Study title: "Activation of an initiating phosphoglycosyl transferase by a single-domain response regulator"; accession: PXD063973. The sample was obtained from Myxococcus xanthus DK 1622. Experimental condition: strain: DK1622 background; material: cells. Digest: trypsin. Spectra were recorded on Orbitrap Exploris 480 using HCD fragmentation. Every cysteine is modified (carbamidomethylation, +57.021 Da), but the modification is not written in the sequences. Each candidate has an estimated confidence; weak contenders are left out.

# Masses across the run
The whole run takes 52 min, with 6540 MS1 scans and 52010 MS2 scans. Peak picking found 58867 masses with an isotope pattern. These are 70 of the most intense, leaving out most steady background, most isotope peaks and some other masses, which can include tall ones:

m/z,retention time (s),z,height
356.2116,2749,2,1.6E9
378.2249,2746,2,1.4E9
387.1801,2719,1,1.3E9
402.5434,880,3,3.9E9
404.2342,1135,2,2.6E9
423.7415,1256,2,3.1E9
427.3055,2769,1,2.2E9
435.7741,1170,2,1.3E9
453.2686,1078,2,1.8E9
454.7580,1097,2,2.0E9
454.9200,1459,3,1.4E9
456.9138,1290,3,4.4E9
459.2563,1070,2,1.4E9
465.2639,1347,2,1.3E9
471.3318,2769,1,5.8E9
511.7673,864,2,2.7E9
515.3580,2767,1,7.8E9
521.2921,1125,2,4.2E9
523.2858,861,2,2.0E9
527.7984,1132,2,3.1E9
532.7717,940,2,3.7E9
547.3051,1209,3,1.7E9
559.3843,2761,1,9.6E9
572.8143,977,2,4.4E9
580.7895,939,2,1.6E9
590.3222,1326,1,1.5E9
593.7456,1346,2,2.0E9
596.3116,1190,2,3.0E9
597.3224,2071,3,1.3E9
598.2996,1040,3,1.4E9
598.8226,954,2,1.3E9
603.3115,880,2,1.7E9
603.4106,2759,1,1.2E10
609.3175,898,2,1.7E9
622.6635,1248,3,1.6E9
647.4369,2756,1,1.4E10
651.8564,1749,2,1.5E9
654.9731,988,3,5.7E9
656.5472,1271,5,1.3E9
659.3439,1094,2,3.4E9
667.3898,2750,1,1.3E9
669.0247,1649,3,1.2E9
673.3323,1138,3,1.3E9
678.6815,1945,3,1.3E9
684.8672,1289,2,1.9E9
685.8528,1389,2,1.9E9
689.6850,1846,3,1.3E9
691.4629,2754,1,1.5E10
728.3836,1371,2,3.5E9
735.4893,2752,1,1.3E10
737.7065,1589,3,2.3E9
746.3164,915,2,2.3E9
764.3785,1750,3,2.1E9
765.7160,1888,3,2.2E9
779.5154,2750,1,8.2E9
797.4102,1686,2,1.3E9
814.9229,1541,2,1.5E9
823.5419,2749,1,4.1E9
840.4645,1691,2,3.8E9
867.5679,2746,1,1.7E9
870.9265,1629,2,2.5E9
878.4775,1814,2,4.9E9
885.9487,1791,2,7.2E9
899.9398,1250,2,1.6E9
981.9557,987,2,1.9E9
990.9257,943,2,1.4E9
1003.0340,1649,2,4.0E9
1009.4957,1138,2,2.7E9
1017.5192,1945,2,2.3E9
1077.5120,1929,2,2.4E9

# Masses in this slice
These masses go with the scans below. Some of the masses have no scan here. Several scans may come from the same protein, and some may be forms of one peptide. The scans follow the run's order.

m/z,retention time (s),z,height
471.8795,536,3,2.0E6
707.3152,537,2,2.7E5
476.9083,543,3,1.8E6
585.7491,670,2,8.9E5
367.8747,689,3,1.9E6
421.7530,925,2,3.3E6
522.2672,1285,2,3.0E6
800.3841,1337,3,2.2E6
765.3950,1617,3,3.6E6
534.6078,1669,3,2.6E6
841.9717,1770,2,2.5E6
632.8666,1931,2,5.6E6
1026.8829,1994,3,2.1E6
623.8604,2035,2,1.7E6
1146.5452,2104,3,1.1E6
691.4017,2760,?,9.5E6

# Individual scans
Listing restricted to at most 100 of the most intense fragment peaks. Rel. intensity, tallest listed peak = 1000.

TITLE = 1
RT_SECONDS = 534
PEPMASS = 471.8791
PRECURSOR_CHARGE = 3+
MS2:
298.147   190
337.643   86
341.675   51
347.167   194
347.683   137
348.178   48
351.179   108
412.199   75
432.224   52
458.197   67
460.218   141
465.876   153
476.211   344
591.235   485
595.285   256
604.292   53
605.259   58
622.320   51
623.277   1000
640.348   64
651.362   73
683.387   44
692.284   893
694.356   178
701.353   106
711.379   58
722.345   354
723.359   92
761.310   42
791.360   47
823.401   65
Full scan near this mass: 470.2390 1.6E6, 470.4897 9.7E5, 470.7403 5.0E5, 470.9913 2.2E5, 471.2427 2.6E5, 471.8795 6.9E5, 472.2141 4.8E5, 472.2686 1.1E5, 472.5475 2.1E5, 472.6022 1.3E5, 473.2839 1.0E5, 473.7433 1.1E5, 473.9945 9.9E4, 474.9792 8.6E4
Peak annotations:
y3	347.167
y4	476.211
y5	591.235
y6	692.284
y7	791.360
b4	460.218
b5	623.277
b6	722.345
b7	823.401
b7++	412.199
y4-H2O	458.197
y6-H2O++	337.643
b5-H2O	605.259
a5	595.285
a6	694.356
p-H2O+++	465.876
Interpretation: SRESYVTDEDGR (high)
Source protein: Lipoprotein (MXAN_6884, Q1CX74)

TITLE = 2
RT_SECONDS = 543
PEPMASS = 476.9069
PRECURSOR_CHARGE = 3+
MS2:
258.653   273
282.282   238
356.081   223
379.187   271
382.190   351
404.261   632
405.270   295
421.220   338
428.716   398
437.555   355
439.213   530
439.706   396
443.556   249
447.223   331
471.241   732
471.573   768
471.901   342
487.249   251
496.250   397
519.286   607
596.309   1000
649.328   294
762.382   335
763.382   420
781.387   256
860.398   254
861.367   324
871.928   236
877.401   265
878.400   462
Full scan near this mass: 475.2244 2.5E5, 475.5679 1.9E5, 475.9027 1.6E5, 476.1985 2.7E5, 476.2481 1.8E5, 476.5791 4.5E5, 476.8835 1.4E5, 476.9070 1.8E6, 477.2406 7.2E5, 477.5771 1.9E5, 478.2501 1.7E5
Peak annotations: no assignments
Interpretation: not identified

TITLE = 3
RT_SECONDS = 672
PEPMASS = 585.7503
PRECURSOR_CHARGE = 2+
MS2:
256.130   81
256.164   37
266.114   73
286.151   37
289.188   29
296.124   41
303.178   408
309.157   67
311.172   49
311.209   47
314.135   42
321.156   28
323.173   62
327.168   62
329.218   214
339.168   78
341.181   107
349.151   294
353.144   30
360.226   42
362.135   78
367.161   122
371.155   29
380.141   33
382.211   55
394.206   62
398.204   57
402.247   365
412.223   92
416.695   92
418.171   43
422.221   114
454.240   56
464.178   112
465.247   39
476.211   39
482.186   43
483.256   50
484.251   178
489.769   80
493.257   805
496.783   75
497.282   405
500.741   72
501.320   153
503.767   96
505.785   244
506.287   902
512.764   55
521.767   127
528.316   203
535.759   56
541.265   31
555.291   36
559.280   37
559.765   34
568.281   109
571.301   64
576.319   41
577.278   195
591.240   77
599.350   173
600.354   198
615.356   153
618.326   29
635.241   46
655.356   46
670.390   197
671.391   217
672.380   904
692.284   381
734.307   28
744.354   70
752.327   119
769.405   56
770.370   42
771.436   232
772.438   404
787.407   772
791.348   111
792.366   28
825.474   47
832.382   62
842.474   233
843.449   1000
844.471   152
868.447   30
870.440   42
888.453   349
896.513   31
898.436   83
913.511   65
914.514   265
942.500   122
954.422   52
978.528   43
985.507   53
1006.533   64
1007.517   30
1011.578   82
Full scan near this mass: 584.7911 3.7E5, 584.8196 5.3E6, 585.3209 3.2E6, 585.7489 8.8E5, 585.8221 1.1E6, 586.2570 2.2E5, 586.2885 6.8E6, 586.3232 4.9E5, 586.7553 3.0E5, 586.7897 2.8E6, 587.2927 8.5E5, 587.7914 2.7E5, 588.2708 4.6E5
Against scan 1, this peptide measures about 243.13 Da lighter. The peaks in common include that scan's y4, y5, y6 and y7. Shifted by that mass: scan 1's b5 to 380.141 (b3 here).
Peak annotations:
y4	476.211
y5	591.240
y5++	296.124
y6	692.284
y7	791.348
y8	954.422
b3	380.141
b3-H2O	362.135
Interpretation: ESYVTDEDGR (fairly high)
Source protein: Lipoprotein (MXAN_6884, Q1CX74)

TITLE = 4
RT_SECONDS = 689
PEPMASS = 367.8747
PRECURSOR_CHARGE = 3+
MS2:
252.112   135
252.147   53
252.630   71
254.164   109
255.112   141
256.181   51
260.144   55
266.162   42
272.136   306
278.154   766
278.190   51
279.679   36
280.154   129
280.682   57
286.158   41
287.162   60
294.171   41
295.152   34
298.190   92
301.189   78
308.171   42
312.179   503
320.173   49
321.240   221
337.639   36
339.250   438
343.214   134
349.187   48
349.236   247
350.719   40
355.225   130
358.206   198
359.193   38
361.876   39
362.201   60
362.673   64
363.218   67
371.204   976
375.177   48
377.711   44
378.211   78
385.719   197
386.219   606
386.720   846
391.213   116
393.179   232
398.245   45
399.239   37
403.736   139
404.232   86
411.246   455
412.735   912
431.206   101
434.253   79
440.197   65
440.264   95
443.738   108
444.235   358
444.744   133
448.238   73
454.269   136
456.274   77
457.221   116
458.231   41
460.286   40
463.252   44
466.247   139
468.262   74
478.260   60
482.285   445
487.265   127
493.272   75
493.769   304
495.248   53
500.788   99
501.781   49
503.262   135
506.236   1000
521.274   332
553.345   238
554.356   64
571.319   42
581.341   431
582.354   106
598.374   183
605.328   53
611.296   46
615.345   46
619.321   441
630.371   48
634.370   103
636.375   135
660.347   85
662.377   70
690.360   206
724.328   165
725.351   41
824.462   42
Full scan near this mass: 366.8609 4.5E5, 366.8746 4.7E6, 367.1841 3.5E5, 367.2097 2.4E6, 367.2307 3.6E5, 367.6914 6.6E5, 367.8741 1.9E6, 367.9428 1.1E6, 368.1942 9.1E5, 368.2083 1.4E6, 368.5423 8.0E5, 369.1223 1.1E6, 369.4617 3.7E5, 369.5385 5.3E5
Peak annotations: no assignments
Interpretation: unknown
Some peaks fit a peptide that may have been co-isolated: RYADLAVHR [z=3] - y2 312.179, b2 320.173, y3 411.246, y4 482.285, b4 506.236, b5 619.321, b6 690.360

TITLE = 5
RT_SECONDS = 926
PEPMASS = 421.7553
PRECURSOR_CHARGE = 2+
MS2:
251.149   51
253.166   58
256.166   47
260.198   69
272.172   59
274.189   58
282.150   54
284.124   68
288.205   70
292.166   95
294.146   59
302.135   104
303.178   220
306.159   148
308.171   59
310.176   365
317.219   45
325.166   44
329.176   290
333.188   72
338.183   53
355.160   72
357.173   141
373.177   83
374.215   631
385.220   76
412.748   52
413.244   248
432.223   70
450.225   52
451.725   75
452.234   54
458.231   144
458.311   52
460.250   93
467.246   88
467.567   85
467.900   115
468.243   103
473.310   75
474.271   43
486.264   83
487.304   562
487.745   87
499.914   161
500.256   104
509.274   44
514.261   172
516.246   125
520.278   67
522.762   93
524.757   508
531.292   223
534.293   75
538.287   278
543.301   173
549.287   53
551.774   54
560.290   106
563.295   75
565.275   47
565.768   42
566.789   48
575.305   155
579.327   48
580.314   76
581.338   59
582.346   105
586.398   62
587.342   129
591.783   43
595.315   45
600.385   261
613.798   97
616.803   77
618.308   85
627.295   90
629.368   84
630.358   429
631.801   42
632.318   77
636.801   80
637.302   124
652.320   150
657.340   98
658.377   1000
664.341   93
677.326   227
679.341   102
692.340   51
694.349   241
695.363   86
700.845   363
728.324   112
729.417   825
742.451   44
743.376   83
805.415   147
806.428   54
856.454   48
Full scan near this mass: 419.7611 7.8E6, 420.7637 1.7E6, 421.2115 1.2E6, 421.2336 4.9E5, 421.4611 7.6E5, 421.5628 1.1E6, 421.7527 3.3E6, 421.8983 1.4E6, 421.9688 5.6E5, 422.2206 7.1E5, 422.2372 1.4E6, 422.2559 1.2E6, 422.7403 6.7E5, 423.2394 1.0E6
Peak annotations: no assignments
Interpretation: unknown

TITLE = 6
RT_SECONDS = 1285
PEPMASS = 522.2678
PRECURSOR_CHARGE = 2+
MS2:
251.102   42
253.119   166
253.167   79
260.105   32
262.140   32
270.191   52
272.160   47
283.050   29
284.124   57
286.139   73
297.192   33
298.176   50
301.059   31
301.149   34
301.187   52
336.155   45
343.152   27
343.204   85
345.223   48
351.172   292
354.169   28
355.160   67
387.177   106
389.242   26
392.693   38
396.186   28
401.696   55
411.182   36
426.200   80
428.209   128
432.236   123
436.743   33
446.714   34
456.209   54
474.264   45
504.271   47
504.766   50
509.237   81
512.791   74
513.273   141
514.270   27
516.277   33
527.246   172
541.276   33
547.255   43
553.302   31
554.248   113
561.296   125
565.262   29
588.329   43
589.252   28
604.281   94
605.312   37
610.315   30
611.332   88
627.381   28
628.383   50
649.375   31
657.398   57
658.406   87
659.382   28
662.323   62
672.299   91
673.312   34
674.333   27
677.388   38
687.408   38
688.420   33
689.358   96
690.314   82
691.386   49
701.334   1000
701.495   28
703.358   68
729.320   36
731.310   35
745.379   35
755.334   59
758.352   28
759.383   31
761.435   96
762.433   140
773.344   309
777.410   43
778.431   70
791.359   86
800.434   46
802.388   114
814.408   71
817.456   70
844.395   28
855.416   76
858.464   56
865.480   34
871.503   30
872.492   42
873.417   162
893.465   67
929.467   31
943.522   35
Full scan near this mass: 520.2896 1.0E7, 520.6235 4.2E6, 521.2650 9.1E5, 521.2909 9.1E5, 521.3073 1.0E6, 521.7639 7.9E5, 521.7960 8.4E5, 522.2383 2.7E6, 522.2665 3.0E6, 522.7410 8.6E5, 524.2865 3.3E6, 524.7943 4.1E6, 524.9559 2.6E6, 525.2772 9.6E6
Peak annotations:
y3	432.236
y4	547.255
y5	604.281
y6	701.334
y6++	351.172
y7	802.388
y7++	401.696
y8	873.417
b4	343.204
y7-H2O++	392.693
y8-H2O	855.416
y8-H2O++	428.209
Interpretation: GLATPGDWAR (high)
Source protein: Phosphoribosylaminoimidazole-succinocarboxamide synthase (purC, Q1DAL4)

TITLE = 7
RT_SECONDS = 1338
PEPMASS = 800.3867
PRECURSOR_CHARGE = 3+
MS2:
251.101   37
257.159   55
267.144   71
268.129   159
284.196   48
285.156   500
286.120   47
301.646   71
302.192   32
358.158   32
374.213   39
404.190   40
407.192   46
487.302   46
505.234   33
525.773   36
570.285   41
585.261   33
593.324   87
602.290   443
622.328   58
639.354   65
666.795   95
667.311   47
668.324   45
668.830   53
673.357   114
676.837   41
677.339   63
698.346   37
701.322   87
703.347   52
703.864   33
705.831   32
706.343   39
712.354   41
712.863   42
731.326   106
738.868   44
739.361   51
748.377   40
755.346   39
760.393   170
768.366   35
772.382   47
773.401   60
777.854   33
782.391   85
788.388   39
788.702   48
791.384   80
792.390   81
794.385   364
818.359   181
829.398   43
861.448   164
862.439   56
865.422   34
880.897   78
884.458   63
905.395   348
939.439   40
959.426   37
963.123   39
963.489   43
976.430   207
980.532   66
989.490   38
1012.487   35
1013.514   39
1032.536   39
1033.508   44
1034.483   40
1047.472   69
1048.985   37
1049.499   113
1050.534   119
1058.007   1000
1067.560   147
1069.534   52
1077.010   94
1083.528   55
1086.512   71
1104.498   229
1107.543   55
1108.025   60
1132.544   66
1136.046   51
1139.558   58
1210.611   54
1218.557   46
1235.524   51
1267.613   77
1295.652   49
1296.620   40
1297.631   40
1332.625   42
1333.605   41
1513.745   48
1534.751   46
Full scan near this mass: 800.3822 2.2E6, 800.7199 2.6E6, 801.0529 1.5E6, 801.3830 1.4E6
Peak annotations:
y5	505.234
y6	602.290
y6++	301.646
y7	731.326
y8	818.359
y9	905.395
y10	976.430
y11	1047.472
y12	1104.498
y13	1235.524
y14++	666.795
y18++	880.897
y21++	1058.007
y22++	1107.543
y23++	1136.046
b3	285.156
b6	639.354
b9	980.532
b10	1067.560
b12	1295.652
b13++	676.837
b14++	712.354
b16++	791.384
y6-NH3	585.261
y21-H2O++	1048.985
y21-NH3++	1049.499
b3-H2O	267.144
b3-NH3	268.129
b6-NH3	622.328
b9-NH3	963.489
b10-NH3	1050.534
b10-NH3++	525.773
b13-NH3++	668.324
b14-H2O++	703.347
b15-H2O++	738.868
b15-NH3++	739.361
b16-H2O++	782.391
b19-NH3++	939.439
a3	257.159
p-H2O+++	794.385
internal PMG	286.120
b13-NH3++ isotope	668.830
b13++ isotope	677.339
Interpretation: QGVPTRPPFSPMGAASSEPGASDR (high)
Source protein: General secretory system II protein E, N-terminal domain protein (MXAN_2924, Q1D888)

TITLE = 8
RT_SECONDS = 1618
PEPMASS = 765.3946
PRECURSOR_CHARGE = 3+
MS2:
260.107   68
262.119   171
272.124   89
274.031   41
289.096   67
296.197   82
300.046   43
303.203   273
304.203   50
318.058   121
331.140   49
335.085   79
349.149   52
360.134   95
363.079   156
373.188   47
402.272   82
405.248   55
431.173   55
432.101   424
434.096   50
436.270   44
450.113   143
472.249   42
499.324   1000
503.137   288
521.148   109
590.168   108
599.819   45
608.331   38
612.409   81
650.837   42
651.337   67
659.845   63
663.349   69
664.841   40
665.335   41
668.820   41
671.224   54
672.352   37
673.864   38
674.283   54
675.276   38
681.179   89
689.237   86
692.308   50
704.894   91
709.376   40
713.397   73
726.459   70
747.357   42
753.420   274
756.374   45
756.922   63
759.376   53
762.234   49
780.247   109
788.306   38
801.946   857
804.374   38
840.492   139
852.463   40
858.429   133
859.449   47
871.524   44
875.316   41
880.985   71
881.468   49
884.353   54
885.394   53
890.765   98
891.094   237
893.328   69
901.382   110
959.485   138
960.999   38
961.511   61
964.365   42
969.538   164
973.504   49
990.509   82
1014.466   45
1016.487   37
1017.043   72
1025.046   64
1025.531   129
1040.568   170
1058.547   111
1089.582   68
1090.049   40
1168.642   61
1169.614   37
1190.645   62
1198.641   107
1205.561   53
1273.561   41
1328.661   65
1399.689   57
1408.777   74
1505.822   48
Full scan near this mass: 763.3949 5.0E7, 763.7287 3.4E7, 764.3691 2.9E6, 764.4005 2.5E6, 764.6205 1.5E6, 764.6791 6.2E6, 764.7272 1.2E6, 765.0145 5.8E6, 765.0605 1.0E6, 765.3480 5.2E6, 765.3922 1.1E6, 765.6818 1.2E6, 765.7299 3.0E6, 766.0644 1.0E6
Peak annotations:
y4	402.272
y8	871.524
y8++	436.270
y11	1198.641
y11++	599.819
y13	1408.777
y13++	704.894
y14	1505.822
y14++	753.420
y15++	801.946
y16++	852.463
y17++	880.985
y19++	973.504
y20++	1017.043
b2	262.119
b3	349.149
b7	692.308
y9-NH3	969.538
b3-H2O	331.140
b7-H2O	674.283
b7-NH3	675.276
internal PPPI	405.248
Interpretation: NFSGQGTPPPIPDDVRVDLAAK (fairly high)
Source protein: Phosphoribosylaminoimidazole-succinocarboxamide synthase (purC, Q1DAL4)

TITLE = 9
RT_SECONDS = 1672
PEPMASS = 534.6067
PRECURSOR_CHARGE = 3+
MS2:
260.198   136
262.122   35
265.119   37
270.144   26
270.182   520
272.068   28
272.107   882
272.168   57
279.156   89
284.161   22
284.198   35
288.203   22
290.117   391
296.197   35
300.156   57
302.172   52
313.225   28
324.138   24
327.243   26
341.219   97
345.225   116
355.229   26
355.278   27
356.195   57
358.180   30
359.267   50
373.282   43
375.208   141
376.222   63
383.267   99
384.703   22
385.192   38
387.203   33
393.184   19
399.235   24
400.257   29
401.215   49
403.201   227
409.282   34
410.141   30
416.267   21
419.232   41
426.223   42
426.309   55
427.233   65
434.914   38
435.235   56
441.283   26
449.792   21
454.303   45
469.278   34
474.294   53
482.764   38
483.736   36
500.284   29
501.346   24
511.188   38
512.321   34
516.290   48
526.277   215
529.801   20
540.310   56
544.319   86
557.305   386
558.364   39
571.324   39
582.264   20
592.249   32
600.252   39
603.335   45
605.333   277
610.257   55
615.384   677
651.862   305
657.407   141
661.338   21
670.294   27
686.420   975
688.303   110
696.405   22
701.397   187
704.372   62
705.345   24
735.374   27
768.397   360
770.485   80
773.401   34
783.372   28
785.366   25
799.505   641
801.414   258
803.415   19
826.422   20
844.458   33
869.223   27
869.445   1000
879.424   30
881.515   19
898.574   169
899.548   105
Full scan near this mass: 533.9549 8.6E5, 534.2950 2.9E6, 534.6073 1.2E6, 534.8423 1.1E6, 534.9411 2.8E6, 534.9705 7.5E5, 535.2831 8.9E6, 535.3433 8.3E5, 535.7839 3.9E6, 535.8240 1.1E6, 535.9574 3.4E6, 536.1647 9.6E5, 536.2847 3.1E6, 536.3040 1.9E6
Peak annotations:
y2	288.203
y3	345.225
y5	557.305
y5++	279.156
y6	704.372
y7	801.414
y7++	401.215
b7	688.303
b7-H2O	670.294
b8-H2O	783.372
b14-H2O++	705.345
Interpretation: GAHTTYGLPFPDGLR (low)

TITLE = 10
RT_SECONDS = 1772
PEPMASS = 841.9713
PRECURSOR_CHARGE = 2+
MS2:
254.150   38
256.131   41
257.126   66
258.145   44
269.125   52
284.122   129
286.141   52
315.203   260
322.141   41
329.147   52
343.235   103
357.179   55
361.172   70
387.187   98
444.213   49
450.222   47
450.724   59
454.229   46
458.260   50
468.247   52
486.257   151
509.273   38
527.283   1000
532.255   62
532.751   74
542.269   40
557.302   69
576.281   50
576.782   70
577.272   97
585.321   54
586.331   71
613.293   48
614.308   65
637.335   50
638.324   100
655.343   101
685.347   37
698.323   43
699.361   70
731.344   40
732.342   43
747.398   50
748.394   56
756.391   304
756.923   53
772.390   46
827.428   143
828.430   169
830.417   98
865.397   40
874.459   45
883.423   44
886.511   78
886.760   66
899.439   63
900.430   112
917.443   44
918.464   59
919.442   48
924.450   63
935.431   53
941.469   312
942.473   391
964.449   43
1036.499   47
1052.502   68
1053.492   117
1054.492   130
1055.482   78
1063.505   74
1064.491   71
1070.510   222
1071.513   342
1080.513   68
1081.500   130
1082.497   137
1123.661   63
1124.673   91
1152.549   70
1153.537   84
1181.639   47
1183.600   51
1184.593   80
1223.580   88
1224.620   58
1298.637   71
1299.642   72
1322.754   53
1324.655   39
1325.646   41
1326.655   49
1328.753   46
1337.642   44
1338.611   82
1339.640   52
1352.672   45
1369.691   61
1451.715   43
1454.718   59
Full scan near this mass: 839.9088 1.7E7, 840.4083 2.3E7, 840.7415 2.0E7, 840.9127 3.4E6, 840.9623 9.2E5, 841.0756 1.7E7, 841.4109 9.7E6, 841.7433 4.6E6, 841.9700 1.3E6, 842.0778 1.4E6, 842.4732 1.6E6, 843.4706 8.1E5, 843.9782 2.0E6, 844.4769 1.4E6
Peak annotations: no assignments
Interpretation: no peptide assigned
Some peaks fit a peptide that may have been co-isolated: VTGLDVNMSYAANLENATQPDAPK [z=3] - b3 258.145, y3 315.203, b5 486.257, y5 527.283, b6 585.321, y6 655.343, y7 756.391, y8 827.428, b9 917.443, y9 941.469, y10 1070.510, y11 1183.600

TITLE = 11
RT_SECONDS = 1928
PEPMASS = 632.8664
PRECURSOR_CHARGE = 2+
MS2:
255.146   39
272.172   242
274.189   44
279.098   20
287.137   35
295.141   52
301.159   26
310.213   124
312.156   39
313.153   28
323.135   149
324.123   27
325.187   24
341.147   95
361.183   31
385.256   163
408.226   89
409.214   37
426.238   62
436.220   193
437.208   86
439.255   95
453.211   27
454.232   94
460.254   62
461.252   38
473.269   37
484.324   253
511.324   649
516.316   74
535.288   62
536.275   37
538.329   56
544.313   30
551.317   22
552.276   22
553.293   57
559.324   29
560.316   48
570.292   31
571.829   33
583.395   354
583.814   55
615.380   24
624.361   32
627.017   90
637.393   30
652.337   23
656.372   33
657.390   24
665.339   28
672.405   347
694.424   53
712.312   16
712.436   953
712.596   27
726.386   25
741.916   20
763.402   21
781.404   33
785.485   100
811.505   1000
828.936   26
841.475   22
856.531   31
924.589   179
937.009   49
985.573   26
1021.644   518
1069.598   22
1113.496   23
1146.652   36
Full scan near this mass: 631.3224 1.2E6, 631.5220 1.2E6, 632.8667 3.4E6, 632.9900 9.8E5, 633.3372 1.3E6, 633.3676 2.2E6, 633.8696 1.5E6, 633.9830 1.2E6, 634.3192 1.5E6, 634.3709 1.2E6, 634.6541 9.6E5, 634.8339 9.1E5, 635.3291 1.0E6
Peak annotations:
y2	272.172
y3	385.256
y4	484.324
y5	583.395
y6	712.436
y7	811.505
y8	924.589
y9	1021.644
y9++	511.324
b3	341.147
b4	454.232
b7	781.404
y2-NH3	255.146
y6-H2O	694.424
b3-H2O	323.135
b3-NH3	324.123
b4-H2O	436.220
b4-NH3	437.208
b5-H2O	535.288
b5-NH3	536.275
b7-H2O	763.402
a3	313.153
a4	426.238
internal PLV	310.213
internal NPL	325.187
internal PLVE	439.255
internal PLVEVV	637.393
Interpretation: ENPLVEVVLPR (high)
Source protein: Lipoprotein (MXAN_6884, Q1CX74)
Apparently also in the isolation window: EVQGGVLDDEALGVIEVR [z=3] - y2 274.189, y4 516.316, b6 570.292, y5 615.380, y6 672.405, y7 785.485, y8 856.531, y9 985.573

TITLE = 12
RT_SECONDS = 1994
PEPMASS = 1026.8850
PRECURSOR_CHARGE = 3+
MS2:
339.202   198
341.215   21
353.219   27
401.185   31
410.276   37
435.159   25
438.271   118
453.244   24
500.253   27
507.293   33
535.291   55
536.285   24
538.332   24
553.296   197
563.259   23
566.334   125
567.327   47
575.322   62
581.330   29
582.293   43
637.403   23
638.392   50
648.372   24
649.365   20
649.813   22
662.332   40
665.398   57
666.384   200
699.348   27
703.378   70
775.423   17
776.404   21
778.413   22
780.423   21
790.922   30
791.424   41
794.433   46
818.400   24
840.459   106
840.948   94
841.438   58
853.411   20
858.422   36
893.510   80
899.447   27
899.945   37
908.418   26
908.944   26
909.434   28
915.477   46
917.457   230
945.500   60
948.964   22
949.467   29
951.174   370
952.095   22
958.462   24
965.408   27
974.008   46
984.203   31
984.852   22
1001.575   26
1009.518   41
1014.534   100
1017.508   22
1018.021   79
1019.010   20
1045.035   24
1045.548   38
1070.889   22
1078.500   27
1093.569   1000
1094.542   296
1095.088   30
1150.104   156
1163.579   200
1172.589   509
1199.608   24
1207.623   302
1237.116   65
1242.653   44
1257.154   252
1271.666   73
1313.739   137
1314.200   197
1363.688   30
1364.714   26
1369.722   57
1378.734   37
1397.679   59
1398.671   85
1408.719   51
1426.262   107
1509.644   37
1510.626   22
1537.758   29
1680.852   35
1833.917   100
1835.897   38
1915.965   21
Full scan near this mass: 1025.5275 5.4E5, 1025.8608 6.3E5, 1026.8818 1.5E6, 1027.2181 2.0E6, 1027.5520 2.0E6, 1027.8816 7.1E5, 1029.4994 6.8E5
Peak annotations:
y7	703.378
y8	818.400
y9	917.457
y12	1172.589
y13	1271.666
y14	1408.719
y15	1537.758
y18	1833.917
y19++	974.008
y20++	1009.518
y21++	1045.035
y22++	1093.569
y23++	1150.104
y24++	1207.623
y25++	1257.154
y28++	1426.262
y28+++	951.174
b5	453.244
b6	566.334
b7	665.398
b8	780.423
b9	893.510
y8-NH3++	401.185
y9-H2O	899.447
y18-NH3++	908.944
b7-NH3	648.372
b19-NH3++	945.500
a6	538.332
a7	637.403
internal PQL	339.202
internal IPAA	353.219
internal VPQL	438.271
internal PQLVD	553.296
internal PAQEH	563.259
internal PQLVDI	666.384
Interpretation: GAVPQLVDIPAALPAQEHVPSAVDASGALER (fairly high)
Source protein: General secretory system II protein E, N-terminal domain protein (MXAN_2924, Q1D888)

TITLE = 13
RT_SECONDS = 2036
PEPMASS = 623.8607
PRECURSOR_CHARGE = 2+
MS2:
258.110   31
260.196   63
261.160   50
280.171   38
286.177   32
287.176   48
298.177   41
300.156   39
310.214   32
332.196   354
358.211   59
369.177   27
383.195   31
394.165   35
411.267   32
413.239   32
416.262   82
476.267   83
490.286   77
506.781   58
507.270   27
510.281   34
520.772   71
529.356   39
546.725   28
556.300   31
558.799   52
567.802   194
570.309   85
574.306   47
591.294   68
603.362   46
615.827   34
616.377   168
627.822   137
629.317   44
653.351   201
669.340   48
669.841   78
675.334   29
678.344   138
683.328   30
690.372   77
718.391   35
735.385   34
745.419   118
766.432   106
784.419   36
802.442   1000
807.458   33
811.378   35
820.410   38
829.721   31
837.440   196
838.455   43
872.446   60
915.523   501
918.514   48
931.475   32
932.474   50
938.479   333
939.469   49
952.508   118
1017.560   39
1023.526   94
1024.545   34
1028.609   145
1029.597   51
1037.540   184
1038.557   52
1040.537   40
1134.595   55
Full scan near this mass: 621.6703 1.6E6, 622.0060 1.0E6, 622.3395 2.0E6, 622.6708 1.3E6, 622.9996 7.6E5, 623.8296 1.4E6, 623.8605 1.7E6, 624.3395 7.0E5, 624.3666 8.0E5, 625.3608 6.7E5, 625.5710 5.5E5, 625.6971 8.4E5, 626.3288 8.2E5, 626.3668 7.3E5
Peak annotations:
y4	416.262
y6	616.377
y7	745.419
y8	802.442
y9	915.523
y10	1028.609
b3	332.196
internal LGE	300.156
internal LLGE	413.239
Interpretation: AFLLGESLGLAR (high)
Source protein: General secretory system II protein E, N-terminal domain protein (MXAN_2924, Q1D888)
Apparently also in the isolation window: DKLDKGTNPAVDTLADALYTEIK [z=4] - y2 260.196, y4 490.286, y5 653.351, y6 766.432, b8 872.446, b10 1040.537

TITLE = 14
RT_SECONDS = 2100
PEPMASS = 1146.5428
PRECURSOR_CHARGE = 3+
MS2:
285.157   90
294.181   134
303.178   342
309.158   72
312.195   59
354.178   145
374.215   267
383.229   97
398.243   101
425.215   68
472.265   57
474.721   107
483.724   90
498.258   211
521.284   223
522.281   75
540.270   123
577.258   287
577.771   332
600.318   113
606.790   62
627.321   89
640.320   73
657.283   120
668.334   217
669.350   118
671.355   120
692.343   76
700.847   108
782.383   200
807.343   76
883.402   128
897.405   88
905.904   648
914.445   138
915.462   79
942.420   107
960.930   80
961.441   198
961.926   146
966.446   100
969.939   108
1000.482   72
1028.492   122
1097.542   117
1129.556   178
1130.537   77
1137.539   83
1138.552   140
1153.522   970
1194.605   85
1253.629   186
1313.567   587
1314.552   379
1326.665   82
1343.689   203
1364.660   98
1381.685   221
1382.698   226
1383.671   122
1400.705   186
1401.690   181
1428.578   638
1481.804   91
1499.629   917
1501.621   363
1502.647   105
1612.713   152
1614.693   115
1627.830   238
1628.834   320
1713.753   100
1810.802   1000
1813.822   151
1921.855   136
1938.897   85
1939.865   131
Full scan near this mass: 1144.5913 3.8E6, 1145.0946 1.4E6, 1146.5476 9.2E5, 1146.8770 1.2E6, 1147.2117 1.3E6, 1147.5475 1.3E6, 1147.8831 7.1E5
Peak annotations:
y3	303.178
y4	374.215
y5	521.284
y7	782.383
y8	942.420
y10	1153.522
y10++	577.258
y11	1313.567
y11++	657.283
y12	1428.578
y13	1499.629
y14	1612.713
y15	1713.753
y16	1810.802
y16++	905.904
y17	1938.897
y17++	969.939
b6	600.318
b7	671.355
b9	914.445
b10	1028.492
b11	1129.556
b13	1343.689
b14	1400.705
b16	1627.830
y16-NH3++	897.405
y17-NH3	1921.855
y17-H2O++	960.930
b13-NH3	1326.665
b14-H2O	1382.698
b14-NH3	1383.671
internal GVQ	285.157
internal PTI-H2O	294.181
internal PTI	312.195
internal PQGA	354.178
internal PTIA	383.229
internal LGVQ	398.243
internal PQGAA	425.215
internal PTIAD	498.258
b16 isotope	1628.834
Interpretation: FVPQGAAGWNTTLGVQPTIADCPNCNFFAGAR (high)
Source protein: Type IV major pilin protein PilA (pilA, Q59589)

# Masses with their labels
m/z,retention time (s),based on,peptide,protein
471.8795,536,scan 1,SRESYVTDEDGR,Lipoprotein (Q1CX74)
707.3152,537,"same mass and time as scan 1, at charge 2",SRESYVTDEDGR,Lipoprotein (Q1CX74)
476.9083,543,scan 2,unlabelled,-
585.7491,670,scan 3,ESYVTDEDGR,Lipoprotein (Q1CX74)
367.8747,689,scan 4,unlabelled,-
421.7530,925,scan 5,unlabelled,-
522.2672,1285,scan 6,GLATPGDWAR,purC
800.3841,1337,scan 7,QGVPTRPPFSPMGAASSEPGASDR,"General secretory system II protein E, N-terminal domain protein (Q1D888)"
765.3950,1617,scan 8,NFSGQGTPPPIPDDVRVDLAAK,purC
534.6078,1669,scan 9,GAHTTYGLPFPDGLR (only a guess),-
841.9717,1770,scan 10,unlabelled,-
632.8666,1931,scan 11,ENPLVEVVLPR,Lipoprotein (Q1CX74)
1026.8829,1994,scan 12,GAVPQLVDIPAALPAQEHVPSAVDASGALER,"General secretory system II protein E, N-terminal domain protein (Q1D888)"
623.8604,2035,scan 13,AFLLGESLGLAR,"General secretory system II protein E, N-terminal domain protein (Q1D888)"
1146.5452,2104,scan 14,FVPQGAAGWNTTLGVQPTIADCPNCNFFAGAR,pilA
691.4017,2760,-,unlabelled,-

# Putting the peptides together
- Scans 1, 3 and 11: 3 peptides of Lipoprotein (MXAN_6884, Q1CX74). These scans cover residues 92-103 and 115-125 of its 178 residues.
- Scans 6 and 8: 2 peptides of Phosphoribosylaminoimidazole-succinocarboxamide synthase (purC, Q1DAL4). These scans cover residues 170-179 and 263-284 of its 319 residues.
- Scans 7, 12 and 13: 3 peptides of General secretory system II protein E, N-terminal domain protein (MXAN_2924, Q1D888). These scans cover residues 366-389, 1201-1231 and 2012-2023 of its 2136 residues.